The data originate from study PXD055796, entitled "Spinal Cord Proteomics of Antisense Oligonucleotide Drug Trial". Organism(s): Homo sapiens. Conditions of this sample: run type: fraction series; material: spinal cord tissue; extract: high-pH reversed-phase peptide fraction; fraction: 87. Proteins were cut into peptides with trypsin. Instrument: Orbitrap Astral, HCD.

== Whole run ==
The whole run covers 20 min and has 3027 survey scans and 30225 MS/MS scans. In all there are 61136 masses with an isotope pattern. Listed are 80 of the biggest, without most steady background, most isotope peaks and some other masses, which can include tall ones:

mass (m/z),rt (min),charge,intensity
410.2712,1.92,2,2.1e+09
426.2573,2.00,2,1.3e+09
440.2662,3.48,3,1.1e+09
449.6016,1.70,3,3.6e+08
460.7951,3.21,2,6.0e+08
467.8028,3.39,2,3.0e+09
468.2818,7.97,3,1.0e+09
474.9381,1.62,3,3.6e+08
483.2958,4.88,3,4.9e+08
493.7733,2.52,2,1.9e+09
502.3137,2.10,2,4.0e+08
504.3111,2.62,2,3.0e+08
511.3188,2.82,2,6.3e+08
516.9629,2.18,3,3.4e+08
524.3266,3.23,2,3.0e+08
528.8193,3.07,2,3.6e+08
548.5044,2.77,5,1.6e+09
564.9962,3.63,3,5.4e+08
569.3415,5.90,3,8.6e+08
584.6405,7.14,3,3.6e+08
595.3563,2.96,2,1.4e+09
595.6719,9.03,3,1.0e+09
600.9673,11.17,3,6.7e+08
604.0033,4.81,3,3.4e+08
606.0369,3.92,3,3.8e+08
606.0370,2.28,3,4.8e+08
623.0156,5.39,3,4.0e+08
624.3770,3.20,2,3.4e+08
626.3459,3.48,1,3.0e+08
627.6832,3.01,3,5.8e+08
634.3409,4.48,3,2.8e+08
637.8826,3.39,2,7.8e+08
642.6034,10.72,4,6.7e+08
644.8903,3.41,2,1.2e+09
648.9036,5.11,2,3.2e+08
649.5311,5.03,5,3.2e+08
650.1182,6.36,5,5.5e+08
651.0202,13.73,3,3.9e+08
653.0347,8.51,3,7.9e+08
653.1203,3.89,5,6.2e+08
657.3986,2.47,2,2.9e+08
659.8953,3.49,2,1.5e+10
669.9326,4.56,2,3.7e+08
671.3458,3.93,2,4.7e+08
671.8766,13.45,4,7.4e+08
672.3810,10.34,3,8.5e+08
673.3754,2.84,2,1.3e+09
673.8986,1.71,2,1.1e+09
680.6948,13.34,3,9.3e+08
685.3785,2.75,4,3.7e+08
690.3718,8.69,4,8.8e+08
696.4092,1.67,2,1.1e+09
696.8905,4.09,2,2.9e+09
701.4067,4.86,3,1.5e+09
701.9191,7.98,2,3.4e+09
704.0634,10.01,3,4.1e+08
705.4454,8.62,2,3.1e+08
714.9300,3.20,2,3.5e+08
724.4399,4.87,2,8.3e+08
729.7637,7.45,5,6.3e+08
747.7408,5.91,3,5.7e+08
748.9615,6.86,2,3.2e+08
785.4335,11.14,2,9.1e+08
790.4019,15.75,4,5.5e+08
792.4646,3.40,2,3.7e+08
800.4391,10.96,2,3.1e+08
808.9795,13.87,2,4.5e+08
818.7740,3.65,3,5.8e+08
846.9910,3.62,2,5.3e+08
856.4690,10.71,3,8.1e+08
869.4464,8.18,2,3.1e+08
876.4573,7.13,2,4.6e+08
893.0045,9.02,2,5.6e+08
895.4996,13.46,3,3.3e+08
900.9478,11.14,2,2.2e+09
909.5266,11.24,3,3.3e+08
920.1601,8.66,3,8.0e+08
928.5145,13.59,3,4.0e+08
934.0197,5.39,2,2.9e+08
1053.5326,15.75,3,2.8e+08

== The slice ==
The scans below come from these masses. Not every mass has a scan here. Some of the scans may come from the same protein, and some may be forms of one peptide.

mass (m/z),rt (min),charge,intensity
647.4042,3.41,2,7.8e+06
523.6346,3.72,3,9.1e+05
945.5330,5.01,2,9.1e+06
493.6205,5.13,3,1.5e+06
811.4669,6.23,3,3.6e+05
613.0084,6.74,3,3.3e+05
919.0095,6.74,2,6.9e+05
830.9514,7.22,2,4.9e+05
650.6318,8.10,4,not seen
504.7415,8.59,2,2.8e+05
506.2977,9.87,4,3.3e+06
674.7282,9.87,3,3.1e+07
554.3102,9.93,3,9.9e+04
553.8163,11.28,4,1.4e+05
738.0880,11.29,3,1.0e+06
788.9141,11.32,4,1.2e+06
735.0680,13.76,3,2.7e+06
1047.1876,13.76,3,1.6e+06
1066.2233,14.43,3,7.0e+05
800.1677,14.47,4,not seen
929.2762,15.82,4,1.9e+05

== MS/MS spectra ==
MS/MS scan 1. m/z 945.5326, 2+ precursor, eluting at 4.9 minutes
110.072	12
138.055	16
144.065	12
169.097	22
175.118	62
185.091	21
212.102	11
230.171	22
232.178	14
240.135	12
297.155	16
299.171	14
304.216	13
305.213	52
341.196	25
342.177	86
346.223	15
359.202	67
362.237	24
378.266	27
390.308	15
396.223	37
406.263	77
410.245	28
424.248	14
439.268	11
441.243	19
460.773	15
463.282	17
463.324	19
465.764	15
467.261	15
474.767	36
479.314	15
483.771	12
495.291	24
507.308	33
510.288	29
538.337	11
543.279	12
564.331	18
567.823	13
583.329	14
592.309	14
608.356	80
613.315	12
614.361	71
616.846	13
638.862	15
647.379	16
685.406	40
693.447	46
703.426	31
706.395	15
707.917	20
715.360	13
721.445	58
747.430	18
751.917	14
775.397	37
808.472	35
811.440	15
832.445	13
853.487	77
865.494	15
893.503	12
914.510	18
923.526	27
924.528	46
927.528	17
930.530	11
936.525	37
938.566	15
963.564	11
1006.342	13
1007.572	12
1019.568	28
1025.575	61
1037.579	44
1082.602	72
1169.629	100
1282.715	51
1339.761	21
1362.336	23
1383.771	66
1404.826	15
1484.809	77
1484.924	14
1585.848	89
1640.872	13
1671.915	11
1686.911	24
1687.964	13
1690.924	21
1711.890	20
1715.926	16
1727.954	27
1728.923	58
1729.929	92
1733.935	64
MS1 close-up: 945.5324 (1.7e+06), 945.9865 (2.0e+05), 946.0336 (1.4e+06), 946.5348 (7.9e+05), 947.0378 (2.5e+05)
Identified fragments: 175.12 = y1 +R | 359.20 = y3 +PS | 614.36 = y6 +GVV | 685.41 = y7 +A | 853.49 = y9 +PA | 924.53 = y10 +A | 1025.58 = y11 +T | 1082.60 = y12 +G | 1169.63 = y13 +S | 1282.72 = y14 +L | 1383.77 = y15 +T | 1484.81 = y16 +T | 406.26 = b1 +(+304.21)-T | 507.31 = b2 +T | 608.36 = b3 +T | 721.45 = b4 +L | 808.47 = b5 +S | 865.49 = b6 +G | 1037.58 = b8 +TA | 1715.93 = b16 | 341.20 = y3-18 | 342.18 = y3-17 | 441.24 = y4-17 | 1007.57 = y11-18 | 703.43 = b4-18 | 1019.57 = b8-18 | 378.27 = a1 | 479.31 = a2 | 693.45 = a4 | 1687.96 = a16 | 936.53 = p-18(2+) | 169.10 = int AP | 185.09 = int PS | 240.14 = int APA | 297.16 = int PAAG | 299.17 = int AAGV | 396.22 = int PAAGV | 495.29 = int PAAGVV | 305.21 = tag ion
Assignment: (+304.21)-TTTLSGTAPAAGVVPSR (prob. 0.99)

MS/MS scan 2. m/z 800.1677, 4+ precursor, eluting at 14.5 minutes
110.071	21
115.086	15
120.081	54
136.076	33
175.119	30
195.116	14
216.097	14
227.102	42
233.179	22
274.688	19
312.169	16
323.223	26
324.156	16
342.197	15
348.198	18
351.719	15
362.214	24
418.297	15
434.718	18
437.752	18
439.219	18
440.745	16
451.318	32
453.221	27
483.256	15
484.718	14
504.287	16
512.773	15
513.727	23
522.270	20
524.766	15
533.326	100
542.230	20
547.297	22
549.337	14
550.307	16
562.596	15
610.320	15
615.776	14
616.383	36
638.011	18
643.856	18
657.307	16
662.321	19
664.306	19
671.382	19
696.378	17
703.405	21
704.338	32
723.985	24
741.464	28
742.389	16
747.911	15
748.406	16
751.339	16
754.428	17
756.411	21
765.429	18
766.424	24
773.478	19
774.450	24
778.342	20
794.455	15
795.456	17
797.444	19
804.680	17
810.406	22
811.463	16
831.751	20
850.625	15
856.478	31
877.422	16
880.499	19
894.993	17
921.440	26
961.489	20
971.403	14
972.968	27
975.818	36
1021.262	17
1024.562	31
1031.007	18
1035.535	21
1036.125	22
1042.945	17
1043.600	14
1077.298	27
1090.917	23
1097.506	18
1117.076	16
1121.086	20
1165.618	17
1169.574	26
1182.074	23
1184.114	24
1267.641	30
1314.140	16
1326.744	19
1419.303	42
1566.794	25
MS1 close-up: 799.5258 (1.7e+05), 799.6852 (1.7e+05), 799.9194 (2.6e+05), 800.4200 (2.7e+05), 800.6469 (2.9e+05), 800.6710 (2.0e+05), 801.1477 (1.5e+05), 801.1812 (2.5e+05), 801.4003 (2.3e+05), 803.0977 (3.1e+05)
Identified fragments: 175.12 = y1 +R | 616.38 = y5 | 703.41 = y6 +S | 774.45 = y7 +A | 1267.64 = y11 | 1566.79 = y13 +WI | 533.33 = b2 +(+304.21)-VE | 856.48 = b5 +PPE | 110.07 = Imm-H | 136.08 = Imm-Y
Assignment: (+304.21)-VEPPELPADLQHWISYNEASSQLLR as its M+1 isotope (prob. 0.70); else (+304.21)-VEPPELPADLQ(+0.98)HWISYNEASSQLLR (prob. 0.15); else something unlisted (prob. 0.15)

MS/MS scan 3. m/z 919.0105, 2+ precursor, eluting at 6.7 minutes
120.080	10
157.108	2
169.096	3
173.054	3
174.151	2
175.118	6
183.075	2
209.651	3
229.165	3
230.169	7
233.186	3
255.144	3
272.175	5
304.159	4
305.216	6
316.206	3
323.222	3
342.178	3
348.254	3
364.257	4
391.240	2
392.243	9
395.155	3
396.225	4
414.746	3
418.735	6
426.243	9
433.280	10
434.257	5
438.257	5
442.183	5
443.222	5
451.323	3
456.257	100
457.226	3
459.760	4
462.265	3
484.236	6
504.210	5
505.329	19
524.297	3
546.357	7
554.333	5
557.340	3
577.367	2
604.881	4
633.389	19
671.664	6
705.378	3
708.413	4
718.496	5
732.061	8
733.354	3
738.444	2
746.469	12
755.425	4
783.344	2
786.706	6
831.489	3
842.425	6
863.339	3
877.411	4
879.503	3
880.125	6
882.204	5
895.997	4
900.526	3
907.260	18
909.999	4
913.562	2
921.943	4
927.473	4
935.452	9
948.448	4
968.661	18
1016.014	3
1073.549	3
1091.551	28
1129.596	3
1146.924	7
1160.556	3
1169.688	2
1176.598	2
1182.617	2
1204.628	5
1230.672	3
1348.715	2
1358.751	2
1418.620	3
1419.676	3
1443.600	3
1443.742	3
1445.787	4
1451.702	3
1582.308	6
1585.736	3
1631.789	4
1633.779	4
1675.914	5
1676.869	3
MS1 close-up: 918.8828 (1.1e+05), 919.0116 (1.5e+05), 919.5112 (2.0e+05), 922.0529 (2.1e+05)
Identified fragments: 175.12 = y1 +R | 272.18 = y2 +P | 456.26 = y4 +PS | 1091.55 = y11 | 1204.63 = y12 +L | 1445.79 = y14 +LQ | 392.24 = b1 +(+304.21)-S | 505.33 = b2 +L | 633.39 = b3 +Q | 746.47 = b4 +L | 1169.69 = b9 | 157.11 = y1-18 | 255.14 = y2-17 | 342.18 = y3-17 | 1073.55 = y11-18 | 364.26 = a1 | 910.00 = p-18(2+) | 305.22 = tag ion
Assignment: (+304.21)-SLQLPASPAPDPSPR (prob. 0.99)

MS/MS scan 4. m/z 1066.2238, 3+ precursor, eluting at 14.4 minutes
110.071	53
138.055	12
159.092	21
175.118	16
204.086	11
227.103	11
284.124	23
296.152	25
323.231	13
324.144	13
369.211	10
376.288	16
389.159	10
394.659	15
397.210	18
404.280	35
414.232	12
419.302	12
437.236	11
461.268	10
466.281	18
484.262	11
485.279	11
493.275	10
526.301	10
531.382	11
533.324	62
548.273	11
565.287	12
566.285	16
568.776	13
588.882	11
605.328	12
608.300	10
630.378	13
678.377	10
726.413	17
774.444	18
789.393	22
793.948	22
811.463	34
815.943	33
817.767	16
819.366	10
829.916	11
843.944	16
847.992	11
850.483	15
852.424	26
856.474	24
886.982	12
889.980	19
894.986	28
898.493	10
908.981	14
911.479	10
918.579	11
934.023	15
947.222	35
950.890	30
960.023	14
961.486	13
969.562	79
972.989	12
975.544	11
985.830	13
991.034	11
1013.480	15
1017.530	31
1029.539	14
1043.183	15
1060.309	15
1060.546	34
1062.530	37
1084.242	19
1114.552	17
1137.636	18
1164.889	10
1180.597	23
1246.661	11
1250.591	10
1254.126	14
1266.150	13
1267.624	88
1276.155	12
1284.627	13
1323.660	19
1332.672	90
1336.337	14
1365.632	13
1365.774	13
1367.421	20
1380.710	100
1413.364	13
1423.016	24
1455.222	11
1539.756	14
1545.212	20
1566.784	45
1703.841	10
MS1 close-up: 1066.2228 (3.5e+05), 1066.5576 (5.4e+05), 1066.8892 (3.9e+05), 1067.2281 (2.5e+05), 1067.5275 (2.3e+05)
Identified fragments: 175.12 = y1 +R | 774.44 = y7 | 1017.53 = y9 +NE | 1180.60 = y10 +Y | 1267.62 = y11 +S | 1380.71 = y12 +I | 1566.78 = y13 +W | 1703.84 = y14 +H | 852.42 = y14(2+) | 972.99 = y16(2+) +LQ | 1114.55 = y19(2+) +PAD | 1332.67 = y23(2+) | 404.28 = b1 +(+304.21)-V | 533.32 = b2 +E | 630.38 = b3 +P | 856.47 = b5 +PE | 969.56 = b6 +L | 1137.64 = b8 +PA | 1365.77 = b10 +DL | 815.94 = b12(2+) +QH | 908.98 = b13(2+) +W | 1455.22 = b23(2+) | 1250.59 = y11-17 | 1323.66 = y23-18(2+) | 376.29 = a1 | 1060.55 = p-17(3+) | 227.10 = int EP | 284.12 = int PAD | 296.15 = int HW-28 | 324.14 = int HW | 437.24 = int PPEL | 565.29 = int LQHW | 605.33 = int PPELPA | 110.07 = Imm-H | 159.09 = Imm-W
Assignment: (+304.21)-VEPPELPADLQHWISYNEASSQLLR (prob. 0.99)

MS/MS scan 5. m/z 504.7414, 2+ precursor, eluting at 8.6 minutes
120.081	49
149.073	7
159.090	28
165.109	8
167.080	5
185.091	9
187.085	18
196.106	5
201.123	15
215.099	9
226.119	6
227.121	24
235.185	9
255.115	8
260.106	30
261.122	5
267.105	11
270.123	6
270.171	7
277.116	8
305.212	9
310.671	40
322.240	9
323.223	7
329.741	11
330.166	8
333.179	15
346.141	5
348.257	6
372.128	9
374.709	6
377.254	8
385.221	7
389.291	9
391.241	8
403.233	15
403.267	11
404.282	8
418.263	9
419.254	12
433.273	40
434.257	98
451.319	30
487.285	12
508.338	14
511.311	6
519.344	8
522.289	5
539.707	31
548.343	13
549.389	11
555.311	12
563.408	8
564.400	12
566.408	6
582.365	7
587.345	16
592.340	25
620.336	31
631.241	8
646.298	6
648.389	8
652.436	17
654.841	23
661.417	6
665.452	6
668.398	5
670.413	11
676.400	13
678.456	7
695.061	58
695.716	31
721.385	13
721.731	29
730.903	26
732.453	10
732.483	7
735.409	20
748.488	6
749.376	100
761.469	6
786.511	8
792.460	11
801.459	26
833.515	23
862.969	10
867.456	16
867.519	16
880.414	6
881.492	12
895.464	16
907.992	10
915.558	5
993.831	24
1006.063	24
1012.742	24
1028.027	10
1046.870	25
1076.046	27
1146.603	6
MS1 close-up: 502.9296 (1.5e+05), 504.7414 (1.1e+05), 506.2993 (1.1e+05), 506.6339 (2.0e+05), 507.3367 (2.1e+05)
Identified fragments: nothing assigned
Assignment: unidentified

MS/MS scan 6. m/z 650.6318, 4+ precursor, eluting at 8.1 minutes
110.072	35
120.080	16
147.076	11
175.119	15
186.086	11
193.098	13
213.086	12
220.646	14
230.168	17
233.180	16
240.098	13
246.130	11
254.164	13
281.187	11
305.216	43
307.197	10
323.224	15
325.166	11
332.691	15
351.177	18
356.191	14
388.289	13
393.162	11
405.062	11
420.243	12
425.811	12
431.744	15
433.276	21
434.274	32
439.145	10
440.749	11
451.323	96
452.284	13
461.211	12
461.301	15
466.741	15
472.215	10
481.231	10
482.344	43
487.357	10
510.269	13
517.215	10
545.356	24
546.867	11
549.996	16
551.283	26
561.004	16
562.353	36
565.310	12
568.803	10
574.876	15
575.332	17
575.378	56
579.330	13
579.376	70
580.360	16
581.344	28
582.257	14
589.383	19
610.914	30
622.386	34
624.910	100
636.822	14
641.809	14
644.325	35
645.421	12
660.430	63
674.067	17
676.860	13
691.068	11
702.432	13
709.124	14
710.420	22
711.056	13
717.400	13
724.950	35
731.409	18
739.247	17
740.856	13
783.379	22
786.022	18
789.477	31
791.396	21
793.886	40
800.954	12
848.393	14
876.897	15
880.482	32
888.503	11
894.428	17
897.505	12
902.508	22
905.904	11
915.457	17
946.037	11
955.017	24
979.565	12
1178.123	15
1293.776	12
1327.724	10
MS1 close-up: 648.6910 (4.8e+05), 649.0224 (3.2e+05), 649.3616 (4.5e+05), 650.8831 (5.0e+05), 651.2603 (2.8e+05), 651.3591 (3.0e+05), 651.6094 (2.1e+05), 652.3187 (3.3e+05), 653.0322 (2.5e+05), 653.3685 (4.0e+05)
Identified fragments: 451.32 = y1 +K(+304.21) | 579.38 = y2 +Q | 482.34 = b3(2+) +(+304.21)-IK(+304.21)L | 546.87 = b4(2+) +E | 575.38 = b5(2+) +G | 624.91 = b6(2+) +V | 660.43 = b7(2+) +A | 724.95 = b8(2+) +E | 789.48 = b9(2+) +E | 897.51 = b11(2+) +TD | 562.35 = y2-17 | 888.50 = b11-18(2+) | 356.19 = int NLQ | 305.22 = tag ion
Assignment: (+304.21)-IK(+304.21)LEGVAEETDNLQK(+304.21) (prob. 0.99)

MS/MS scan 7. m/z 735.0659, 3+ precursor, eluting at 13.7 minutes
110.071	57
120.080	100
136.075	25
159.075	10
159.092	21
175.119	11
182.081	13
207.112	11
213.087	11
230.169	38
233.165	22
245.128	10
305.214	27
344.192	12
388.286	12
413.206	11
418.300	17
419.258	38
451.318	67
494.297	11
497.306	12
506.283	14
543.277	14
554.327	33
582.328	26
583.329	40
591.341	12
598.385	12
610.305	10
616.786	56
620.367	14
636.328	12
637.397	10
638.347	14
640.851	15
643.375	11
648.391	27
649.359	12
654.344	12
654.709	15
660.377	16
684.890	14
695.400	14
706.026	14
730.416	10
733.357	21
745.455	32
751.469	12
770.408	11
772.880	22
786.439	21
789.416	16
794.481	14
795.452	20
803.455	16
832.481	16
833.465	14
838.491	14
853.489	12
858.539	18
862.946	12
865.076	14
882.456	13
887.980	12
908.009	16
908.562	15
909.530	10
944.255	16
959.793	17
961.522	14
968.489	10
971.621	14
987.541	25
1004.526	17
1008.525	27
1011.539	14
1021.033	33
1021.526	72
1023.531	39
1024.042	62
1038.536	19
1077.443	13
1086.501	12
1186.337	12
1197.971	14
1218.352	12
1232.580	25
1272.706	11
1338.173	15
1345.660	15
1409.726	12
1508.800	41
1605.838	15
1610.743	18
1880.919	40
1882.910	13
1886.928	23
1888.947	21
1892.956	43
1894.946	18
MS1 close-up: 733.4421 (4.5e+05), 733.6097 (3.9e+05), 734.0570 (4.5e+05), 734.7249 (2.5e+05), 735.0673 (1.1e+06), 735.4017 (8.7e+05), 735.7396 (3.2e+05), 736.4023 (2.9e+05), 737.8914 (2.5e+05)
Identified fragments: 451.32 = y1 +K(+304.21) | 598.39 = y2 +F | 745.46 = y3 +F | 858.54 = y4 +I | 971.62 = y5 +I | 583.33 = y7(2+) +GD(+21.98) | 640.85 = y8(2+) +D | 1409.73 = y9 +E | 1508.80 = y10 +V | 419.26 = b1 +(+304.21)-N | 582.33 = b2 +Y | 695.40 = b3 +I | 794.48 = b4 +V | 1038.54 = b6 +ED | 1232.58 = b8 +GD(+21.98) | 1345.66 = b9 +I | 1605.84 = b11 +IF | 1021.53 = b6-17 | 554.33 = a2 | 120.08 = Imm-F | 136.08 = Imm-Y | 305.21 = tag ion
Assignment: (+304.21)-NYIVEDGDIIFFK(+304.21) with a sodium ion in place of a proton (+21.982 Da); the site is not settled (prob. 0.90)

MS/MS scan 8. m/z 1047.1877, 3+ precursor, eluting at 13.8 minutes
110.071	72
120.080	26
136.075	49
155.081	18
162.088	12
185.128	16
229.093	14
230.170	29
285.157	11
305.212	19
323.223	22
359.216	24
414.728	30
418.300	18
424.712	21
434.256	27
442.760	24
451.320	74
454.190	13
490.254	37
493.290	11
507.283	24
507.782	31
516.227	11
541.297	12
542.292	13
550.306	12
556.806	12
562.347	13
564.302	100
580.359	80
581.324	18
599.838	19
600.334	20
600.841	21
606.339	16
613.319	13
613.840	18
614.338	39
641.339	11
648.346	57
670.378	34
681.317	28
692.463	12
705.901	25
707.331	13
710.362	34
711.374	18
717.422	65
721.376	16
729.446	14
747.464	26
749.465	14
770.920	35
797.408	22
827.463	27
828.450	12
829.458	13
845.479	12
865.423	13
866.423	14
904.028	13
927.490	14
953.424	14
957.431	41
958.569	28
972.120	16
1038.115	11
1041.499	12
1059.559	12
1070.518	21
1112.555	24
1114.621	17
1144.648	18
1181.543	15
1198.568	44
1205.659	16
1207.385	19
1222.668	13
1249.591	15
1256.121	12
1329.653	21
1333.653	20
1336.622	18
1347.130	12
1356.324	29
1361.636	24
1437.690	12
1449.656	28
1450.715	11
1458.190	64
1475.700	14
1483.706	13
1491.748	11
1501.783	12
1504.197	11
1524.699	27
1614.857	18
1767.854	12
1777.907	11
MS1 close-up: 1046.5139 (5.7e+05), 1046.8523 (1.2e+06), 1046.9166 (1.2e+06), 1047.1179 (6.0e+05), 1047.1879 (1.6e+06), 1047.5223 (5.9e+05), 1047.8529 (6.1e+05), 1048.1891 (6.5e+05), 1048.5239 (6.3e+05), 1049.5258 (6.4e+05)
Identified fragments: 451.32 = y1 +K(+304.21) | 580.36 = y2 +E | 717.42 = y3 +H | 359.22 = y3(2+) | 845.48 = y4 +Q | 958.57 = y5 +L | 1144.65 = y6 +W | 1501.78 = y9 +ENN | 1614.86 = y10 +L | 1777.91 = y11 +Y | 434.26 = b1 +(+304.21)-E | 581.32 = b2 +F | 710.36 = b3 +E | 797.41 = b4 +S | 957.43 = b5 +C(+57.02) | 1070.52 = b6 +I | 1198.57 = b7 +Q | 1361.64 = b8 +Y | 1524.70 = b9 +Y | 562.35 = y2-18 | 827.46 = y4-18 | 828.45 = y4-17 | 414.73 = y4-17(2+) | 564.30 = y6-17(2+) | 1181.54 = b7-17 | 229.09 = int NN | 110.07 = Imm-H | 120.08 = Imm-F | 136.08 = Imm-Y | 305.21 = tag ion | 829.46 = y4-17+i
Assignment: (+304.21)-EFESC(+57.02)IQYYLENNWLQHEK(+304.21) as its M+1 isotope (prob. 0.99)

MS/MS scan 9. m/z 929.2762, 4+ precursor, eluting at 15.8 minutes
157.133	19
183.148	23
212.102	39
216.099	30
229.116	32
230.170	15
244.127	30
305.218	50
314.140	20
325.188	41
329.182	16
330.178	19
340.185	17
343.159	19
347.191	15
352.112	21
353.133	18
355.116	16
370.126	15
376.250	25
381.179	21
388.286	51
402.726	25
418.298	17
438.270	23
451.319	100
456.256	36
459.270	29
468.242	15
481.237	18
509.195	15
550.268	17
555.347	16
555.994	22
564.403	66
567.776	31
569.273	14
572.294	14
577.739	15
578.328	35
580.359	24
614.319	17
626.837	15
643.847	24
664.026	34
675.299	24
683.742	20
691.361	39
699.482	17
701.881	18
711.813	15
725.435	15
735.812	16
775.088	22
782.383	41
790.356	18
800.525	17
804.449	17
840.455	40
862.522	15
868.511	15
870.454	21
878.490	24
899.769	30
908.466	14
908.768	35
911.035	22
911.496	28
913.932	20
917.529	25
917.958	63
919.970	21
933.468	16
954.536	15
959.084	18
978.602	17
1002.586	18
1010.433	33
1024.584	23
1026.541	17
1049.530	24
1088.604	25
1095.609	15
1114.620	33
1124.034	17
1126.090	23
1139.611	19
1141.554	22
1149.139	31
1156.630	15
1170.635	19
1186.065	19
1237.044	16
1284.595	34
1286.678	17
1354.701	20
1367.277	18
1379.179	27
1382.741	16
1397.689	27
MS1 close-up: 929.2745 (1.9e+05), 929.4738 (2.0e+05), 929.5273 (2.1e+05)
Identified fragments: 451.32 = y1 +K(+304.21) | 564.40 = y2 +L | 376.25 = b1 +(+304.21)-A | 691.36 = b4 +AED | 804.45 = b5 +L | 917.53 = b6 +L | 1170.64 = b15(2+) | 959.08 = y11-17(2+) | 1114.62 = b8-18
Assignment: (+304.21)-AAEDLLSQIQENYQK(+304.21)PLEELEVLK(+304.21) as its M+1 isotope (prob. 0.80); else something unlisted (prob. 0.20)

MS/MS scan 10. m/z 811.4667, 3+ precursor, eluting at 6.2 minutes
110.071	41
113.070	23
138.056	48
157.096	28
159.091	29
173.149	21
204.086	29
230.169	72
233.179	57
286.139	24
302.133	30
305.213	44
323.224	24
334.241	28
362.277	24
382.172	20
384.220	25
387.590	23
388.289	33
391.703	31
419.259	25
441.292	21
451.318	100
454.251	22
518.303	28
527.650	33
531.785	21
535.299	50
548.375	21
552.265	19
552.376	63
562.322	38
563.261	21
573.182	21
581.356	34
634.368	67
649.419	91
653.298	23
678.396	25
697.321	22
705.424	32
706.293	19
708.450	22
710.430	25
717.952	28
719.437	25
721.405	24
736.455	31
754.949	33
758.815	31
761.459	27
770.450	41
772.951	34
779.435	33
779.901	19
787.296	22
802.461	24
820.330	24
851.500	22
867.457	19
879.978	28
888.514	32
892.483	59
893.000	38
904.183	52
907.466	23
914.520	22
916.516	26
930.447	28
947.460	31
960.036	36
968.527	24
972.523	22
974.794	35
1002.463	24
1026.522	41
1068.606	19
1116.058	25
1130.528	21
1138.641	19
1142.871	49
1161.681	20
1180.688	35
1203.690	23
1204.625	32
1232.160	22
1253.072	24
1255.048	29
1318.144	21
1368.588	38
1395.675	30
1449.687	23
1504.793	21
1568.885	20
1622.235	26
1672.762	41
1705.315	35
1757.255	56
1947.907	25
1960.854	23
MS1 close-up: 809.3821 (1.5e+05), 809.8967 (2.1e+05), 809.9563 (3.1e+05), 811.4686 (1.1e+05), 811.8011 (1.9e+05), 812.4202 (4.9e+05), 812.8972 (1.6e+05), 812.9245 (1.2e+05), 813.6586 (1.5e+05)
Identified fragments: 451.32 = y1 +K(+304.21) | 552.38 = y2 +T | 649.42 = y3 +P | 736.46 = y4 +S | 535.30 = b2 +(+304.21)-TE | 634.37 = b3 +V | 705.42 = b4 +A | 892.48 = b11(2+) | 719.44 = y4-17 | 710.43 = b8-17(2+) | 305.21 = tag ion
Assignment: (+304.21)-TEVALAK(+304.21)DMESPTK(+304.21) (prob. 0.95)

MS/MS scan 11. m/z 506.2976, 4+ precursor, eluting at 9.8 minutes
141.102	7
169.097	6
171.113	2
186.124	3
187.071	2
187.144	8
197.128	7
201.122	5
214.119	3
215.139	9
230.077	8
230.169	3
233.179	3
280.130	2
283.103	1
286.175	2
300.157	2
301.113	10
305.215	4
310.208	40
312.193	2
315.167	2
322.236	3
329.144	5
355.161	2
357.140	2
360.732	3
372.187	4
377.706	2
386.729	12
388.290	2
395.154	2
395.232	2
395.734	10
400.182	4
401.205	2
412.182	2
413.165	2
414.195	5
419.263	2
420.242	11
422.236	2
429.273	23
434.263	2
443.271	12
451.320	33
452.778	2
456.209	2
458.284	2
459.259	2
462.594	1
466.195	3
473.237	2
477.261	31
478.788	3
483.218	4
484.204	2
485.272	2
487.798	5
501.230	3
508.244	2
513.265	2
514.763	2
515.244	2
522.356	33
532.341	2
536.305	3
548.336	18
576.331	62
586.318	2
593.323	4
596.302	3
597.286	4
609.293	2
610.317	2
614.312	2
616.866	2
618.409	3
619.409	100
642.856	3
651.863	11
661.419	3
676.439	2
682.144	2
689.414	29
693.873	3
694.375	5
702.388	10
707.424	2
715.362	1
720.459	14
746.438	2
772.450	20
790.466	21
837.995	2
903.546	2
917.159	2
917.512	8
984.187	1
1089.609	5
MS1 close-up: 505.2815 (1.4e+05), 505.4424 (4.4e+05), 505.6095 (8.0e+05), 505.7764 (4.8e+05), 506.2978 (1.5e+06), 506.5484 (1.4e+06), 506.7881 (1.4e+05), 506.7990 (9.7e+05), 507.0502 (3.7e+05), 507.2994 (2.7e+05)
Identified fragments: 451.32 = y1 +K(+304.21) | 522.36 = y2 +A | 619.41 = y3 +P | 310.21 = y3(2+) | 720.46 = y4 +T | 360.73 = y4(2+) | 616.87 = y9(2+) | 420.24 = b1 +(+304.21)-D | 477.26 = b2 +G | 576.33 = b3 +V | 689.41 = b4 +L | 790.47 = b5 +T | 903.55 = b6 +L | 1089.61 = b8 +AN(+0.98) | 458.28 = y6-18(2+) | 772.45 = b5-18 | 548.34 = a3 | 661.42 = a4 | 141.10 = int PA-28 | 169.10 = int PA | 186.12 = int NV-28 | 187.07 = int AN(+0.98) | 187.14 = int LT-28 | 197.13 = int LT-18 | 201.12 = int VT | 214.12 = int NV | 215.14 = int LT | 230.08 = int N(+0.98)N | 286.18 = int TLA | 300.16 = int LAN(+0.98) | 301.11 = int AN(+0.98)N | 315.17 = int NVT | 329.14 = int N(+0.98)NV | 400.18 = int AN(+0.98)NV | 401.21 = int TLAN(+0.98) | 414.20 = int LAN(+0.98)N | 305.22 = tag ion
Assignment: (+304.21)-DGVLTLAN(+0.98)NVTPAK(+304.21) (prob. 0.95); else (+304.21)-DGVLTLANN(+0.98)VTPAK(+304.21) (prob. 0.05)

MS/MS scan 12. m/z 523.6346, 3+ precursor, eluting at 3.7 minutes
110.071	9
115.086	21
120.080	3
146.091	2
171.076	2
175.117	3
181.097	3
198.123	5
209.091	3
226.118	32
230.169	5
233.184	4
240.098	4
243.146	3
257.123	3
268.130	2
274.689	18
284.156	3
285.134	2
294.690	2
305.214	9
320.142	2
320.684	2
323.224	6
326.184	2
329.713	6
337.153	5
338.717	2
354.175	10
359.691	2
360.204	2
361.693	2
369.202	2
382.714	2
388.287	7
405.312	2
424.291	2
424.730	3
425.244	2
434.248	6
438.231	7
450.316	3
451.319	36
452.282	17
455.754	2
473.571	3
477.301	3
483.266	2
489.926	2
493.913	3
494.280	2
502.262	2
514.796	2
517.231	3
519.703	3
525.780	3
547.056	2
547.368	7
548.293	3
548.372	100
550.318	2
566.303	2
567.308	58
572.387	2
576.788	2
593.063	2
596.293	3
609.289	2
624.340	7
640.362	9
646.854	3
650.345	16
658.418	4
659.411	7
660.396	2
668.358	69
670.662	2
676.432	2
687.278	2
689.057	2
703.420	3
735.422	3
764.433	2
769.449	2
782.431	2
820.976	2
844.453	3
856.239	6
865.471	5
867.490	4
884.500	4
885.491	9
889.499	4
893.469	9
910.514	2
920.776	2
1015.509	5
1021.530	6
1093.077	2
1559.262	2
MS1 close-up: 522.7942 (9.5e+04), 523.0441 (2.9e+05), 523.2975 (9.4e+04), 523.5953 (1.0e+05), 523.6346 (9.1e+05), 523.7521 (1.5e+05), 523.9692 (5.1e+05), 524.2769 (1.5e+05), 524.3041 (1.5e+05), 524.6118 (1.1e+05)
Identified fragments: 451.32 = y1 +K(+304.21) | 548.37 = y2 +P | 274.69 = y2(2+) | 676.43 = y3 +Q | 338.72 = y3(2+) | 452.28 = b1 +(+304.21)-F | 567.31 = b2 +N(+0.98) | 668.36 = b3 +T | 893.47 = b5 +PQ | 1021.53 = b6 +Q | 658.42 = y3-18 | 659.41 = y3-17 | 650.35 = b3-18 | 424.29 = a1 | 640.36 = a3 | 865.47 = a5 | 198.12 = int PQ-28 | 226.12 = int PQ | 257.12 = int QQ | 354.18 = int PQQ | 120.08 = Imm-F | 305.21 = tag ion
Assignment: (+304.21)-FN(+0.98)TPQQPK(+304.21) (prob. 0.99)

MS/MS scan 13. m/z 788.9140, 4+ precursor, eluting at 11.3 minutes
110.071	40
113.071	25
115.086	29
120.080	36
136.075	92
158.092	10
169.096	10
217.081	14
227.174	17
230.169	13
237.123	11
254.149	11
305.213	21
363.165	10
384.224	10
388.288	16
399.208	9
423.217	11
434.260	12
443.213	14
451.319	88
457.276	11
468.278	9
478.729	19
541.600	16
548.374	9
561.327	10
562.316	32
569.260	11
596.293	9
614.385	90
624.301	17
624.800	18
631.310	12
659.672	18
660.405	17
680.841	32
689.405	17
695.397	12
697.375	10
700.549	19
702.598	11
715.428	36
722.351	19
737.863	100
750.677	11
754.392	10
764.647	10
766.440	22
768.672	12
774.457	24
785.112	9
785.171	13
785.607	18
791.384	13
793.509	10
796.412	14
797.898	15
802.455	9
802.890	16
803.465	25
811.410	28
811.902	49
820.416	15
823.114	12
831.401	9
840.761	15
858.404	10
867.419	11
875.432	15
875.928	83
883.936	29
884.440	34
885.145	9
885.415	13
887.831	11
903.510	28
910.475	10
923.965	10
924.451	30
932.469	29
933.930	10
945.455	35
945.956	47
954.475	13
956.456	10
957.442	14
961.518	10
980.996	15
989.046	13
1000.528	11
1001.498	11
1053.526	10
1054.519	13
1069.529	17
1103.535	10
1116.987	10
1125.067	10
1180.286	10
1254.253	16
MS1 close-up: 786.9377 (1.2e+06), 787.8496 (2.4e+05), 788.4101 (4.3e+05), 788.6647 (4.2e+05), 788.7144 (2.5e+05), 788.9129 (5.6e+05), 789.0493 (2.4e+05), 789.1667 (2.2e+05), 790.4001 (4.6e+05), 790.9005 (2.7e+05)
Identified fragments: 451.32 = y1 +K(+304.21) | 614.39 = y2 +Y | 715.43 = y3 +T | 802.46 = y4 +S | 903.51 = y5 +T | 434.26 = b1 +(+304.21)-E | 562.32 = b2 +Q | 796.41 = b4 +YA | 1053.53 = b6 +QE | 624.30 = b8(2+) +HG | 680.84 = b9(2+) +L | 737.86 = b10(2+) +N | 811.41 = b11(2+) +F | 875.93 = b12(2+) +Q(+0.98) | 1000.53 = y6-18 | 1001.50 = y6-17 | 802.89 = b11-17(2+) | 867.42 = b12-17(2+) | 945.46 = b13-17(2+) | 697.38 = a3 | 217.08 = int DT | 227.17 = int LL | 363.17 = int QYA | 110.07 = Imm-H | 120.08 = Imm-F | 136.08 = Imm-Y | 305.21 = tag ion | 624.80 = b8(2+)+i | 803.47 = y4+i | 945.96 = b13-17(2+)+i
Assignment: (+304.21)-EQYAQEHGLNFQ(+0.98)RLLDTSTYK(+304.21) as its M+2 isotope (prob. 0.65); else (+304.21)-EQYAQEHGLN(+0.98)FQRLLDTSTYK(+304.21) as its M+2 isotope (prob. 0.15); else (+304.21)-EQYAQEHGLNFQRLLDTSTYK(+304.21) as its M+3 isotope (prob. 0.05)

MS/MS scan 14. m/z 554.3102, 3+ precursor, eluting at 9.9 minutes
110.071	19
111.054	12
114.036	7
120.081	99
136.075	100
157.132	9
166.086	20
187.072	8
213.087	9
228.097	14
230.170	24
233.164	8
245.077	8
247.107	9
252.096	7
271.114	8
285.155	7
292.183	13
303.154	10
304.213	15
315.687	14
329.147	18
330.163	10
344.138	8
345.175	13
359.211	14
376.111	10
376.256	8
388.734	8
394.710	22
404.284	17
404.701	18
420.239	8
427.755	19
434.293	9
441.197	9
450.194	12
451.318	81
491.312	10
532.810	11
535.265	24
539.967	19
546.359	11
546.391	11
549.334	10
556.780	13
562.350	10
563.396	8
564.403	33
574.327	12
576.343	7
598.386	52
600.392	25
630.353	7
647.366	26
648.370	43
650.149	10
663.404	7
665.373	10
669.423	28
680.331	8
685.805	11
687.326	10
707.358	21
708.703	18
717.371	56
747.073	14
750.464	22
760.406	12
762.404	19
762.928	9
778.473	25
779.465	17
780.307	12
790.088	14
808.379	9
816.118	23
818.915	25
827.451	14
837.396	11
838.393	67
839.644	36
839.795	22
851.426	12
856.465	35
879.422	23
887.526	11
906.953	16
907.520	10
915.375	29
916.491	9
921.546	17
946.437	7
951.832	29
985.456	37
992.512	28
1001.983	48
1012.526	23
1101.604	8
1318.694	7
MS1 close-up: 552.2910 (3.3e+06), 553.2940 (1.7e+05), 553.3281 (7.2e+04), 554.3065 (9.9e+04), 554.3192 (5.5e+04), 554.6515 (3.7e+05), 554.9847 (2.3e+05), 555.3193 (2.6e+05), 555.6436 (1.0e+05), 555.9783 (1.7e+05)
Identified fragments: 451.32 = y1 +K(+304.21) | 598.39 = y2 +F | 669.42 = y3 +A | 420.24 = b1 +(+304.21)-D | 535.27 = b2 +D | 808.38 = b4 +LC(+57.02) | 879.42 = b5 +A | 992.51 = b6 +L | 434.29 = y1-17 | 851.43 = a5 | 120.08 = Imm-F
Assignment: (+304.21)-DDLC(+57.02)ALAFK(+304.21) (prob. 0.99)

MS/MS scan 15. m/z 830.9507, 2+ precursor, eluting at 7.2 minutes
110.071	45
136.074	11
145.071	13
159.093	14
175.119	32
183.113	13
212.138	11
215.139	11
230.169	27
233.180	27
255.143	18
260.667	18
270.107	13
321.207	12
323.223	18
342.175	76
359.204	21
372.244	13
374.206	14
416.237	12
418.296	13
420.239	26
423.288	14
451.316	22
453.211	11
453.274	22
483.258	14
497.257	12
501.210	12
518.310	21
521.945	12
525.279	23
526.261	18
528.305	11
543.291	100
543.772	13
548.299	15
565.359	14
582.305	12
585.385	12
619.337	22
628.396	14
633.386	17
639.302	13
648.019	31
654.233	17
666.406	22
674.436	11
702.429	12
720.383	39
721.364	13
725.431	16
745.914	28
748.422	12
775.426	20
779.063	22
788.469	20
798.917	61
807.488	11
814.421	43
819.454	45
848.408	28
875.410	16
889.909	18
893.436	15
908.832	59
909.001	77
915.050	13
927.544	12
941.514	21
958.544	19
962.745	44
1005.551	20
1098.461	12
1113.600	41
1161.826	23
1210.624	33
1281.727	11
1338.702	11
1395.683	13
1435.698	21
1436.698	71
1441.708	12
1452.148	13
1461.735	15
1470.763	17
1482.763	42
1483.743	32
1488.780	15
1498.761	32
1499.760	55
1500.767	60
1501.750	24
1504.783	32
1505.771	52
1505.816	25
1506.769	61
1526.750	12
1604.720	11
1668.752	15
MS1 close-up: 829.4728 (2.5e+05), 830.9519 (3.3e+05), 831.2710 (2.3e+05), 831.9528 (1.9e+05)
Identified fragments: 175.12 = y1 +R | 359.20 = y3 +PS | 543.29 = y5 +PS | 941.51 = y8 +VWI | 1113.60 = y10 +AT | 548.30 = b2 +(+304.21)-QD | 619.34 = b3 +A | 720.38 = b4 +T | 819.45 = b5 +V | 342.18 = y3-17 | 525.28 = y5-18 | 526.26 = y5-17 | 1210.62 = y11-18 | 159.09 = Imm-W
Assignment: (+304.21)-QDATVWIPSPSR (prob. 0.98)

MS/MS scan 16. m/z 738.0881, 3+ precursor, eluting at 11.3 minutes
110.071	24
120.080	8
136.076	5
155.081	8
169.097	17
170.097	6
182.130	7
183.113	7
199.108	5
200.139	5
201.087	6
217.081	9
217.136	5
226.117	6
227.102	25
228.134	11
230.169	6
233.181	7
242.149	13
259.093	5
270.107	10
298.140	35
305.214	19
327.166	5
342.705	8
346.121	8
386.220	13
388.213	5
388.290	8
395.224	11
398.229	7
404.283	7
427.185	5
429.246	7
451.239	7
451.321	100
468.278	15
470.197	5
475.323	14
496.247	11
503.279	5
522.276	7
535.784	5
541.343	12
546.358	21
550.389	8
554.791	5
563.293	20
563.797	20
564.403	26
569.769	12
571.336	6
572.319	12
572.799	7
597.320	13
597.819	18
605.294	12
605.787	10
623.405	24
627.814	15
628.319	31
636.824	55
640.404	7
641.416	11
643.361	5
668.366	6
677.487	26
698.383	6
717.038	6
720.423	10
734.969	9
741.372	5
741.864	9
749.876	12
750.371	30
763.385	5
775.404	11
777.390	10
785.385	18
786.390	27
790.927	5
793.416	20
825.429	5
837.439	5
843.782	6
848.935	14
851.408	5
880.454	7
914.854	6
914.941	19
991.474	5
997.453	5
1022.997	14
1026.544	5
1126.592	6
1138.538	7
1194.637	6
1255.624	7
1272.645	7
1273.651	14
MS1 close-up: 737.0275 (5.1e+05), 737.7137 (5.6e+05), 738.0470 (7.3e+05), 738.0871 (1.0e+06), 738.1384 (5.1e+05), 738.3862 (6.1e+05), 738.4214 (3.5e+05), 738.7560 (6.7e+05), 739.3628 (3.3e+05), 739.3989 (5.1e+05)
Identified fragments: 451.32 = y1 +K(+304.21) | 564.40 = y2 +L | 677.49 = y3 +L | 475.32 = b2 +(+304.21)-AV | 546.36 = b3 +A | 793.42 = b5 +SC(+57.02) | 880.45 = b6 +S | 1138.54 = b8 +EE | 775.40 = b5-18 | 991.47 = b7-18 | 305.21 = tag ion
Assignment: (+304.21)-AVASC(+57.02)SEEAVQVLLK(+304.21) (prob. 0.99)

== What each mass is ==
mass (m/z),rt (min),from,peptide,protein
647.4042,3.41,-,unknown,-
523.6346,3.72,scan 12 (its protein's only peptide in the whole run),(+304.21)-FN(+0.98)TPQQPK(+304.21),OLA1 (rests on one peptide)
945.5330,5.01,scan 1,(+304.21)-TTTLSGTAPAAGVVPSR,MAP4
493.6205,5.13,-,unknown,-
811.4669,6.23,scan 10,(+304.21)-TEVALAK(+304.21)DMESPTK(+304.21),MAP4
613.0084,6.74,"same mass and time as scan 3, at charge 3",(+304.21)-SLQLPASPAPDPSPR,PLEKHA6
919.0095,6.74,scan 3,(+304.21)-SLQLPASPAPDPSPR,PLEKHA6
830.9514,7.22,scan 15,(+304.21)-QDATVWIPSPSR,PLEKHA6
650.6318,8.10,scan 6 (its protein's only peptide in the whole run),(+304.21)-IK(+304.21)LEGVAEETDNLQK(+304.21),LAMA1 (rests on one peptide)
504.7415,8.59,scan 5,unknown,-
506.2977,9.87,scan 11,(+304.21)-DGVLTLAN(+0.98)NVTPAK(+304.21) (site uncertain),MAP4
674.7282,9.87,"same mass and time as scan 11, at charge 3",(+304.21)-DGVLTLAN(+0.98)NVTPAK(+304.21) (site uncertain),MAP4
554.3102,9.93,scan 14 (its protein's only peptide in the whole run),(+304.21)-DDLC(+57.02)ALAFK(+304.21),GFM2 (rests on one peptide)
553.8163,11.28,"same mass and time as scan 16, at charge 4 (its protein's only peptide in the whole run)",(+304.21)-AVASC(+57.02)SEEAVQVLLK(+304.21),ANKRD28 (rests on one peptide)
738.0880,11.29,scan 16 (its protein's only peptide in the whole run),(+304.21)-AVASC(+57.02)SEEAVQVLLK(+304.21),ANKRD28 (rests on one peptide)
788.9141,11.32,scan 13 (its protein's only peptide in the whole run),(+304.21)-EQYAQEHGLNFQ(+0.98)RLLDTSTYK(+304.21) as its M+2 isotope (uncertain),PMVK (rests on one peptide)
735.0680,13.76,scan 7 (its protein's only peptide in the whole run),(+304.21)-NYIVEDGDIIFFK(+304.21) with a sodium ion in place of a proton (+21.982 Da) (unlocalised),OLA1 (rests on one peptide)
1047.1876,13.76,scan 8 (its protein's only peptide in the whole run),(+304.21)-EFESC(+57.02)IQYYLENNWLQHEK(+304.21) as its M+1 isotope,DAP3 (rests on one peptide)
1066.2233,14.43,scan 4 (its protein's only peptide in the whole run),(+304.21)-VEPPELPADLQHWISYNEASSQLLR,THEM6 (rests on one peptide)
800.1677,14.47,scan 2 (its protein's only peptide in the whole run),(+304.21)-VEPPELPADLQHWISYNEASSQLLR as its M+1 isotope (uncertain),"THEM6, if the peptide is right (rests on one peptide)"
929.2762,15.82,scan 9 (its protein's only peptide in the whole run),(+304.21)-AAEDLLSQIQENYQK(+304.21)PLEELEVLK(+304.21) as its M+1 isotope (uncertain),"LAMA1, if the peptide is right (rests on one peptide)"

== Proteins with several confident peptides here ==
- Scans 1, 10 and 11: 3 peptides of Microtubule-associated protein 4 (MAP4, P27816). These scans cover residues 270-283, 561-574 and 872-888 of its 1152 residues.
- Scans 3 and 15: 2 peptides of Pleckstrin homology domain-containing family A member 6 (PLEKHA6, Q9Y2H5). These scans cover residues 418-429 and 842-856 of its 1048 residues.
- Scans 7 and 12: 2 peptides of Obg-like ATPase 1 (OLA1, Q9NTK5). These scans cover residues 374-394 of its 396 residues.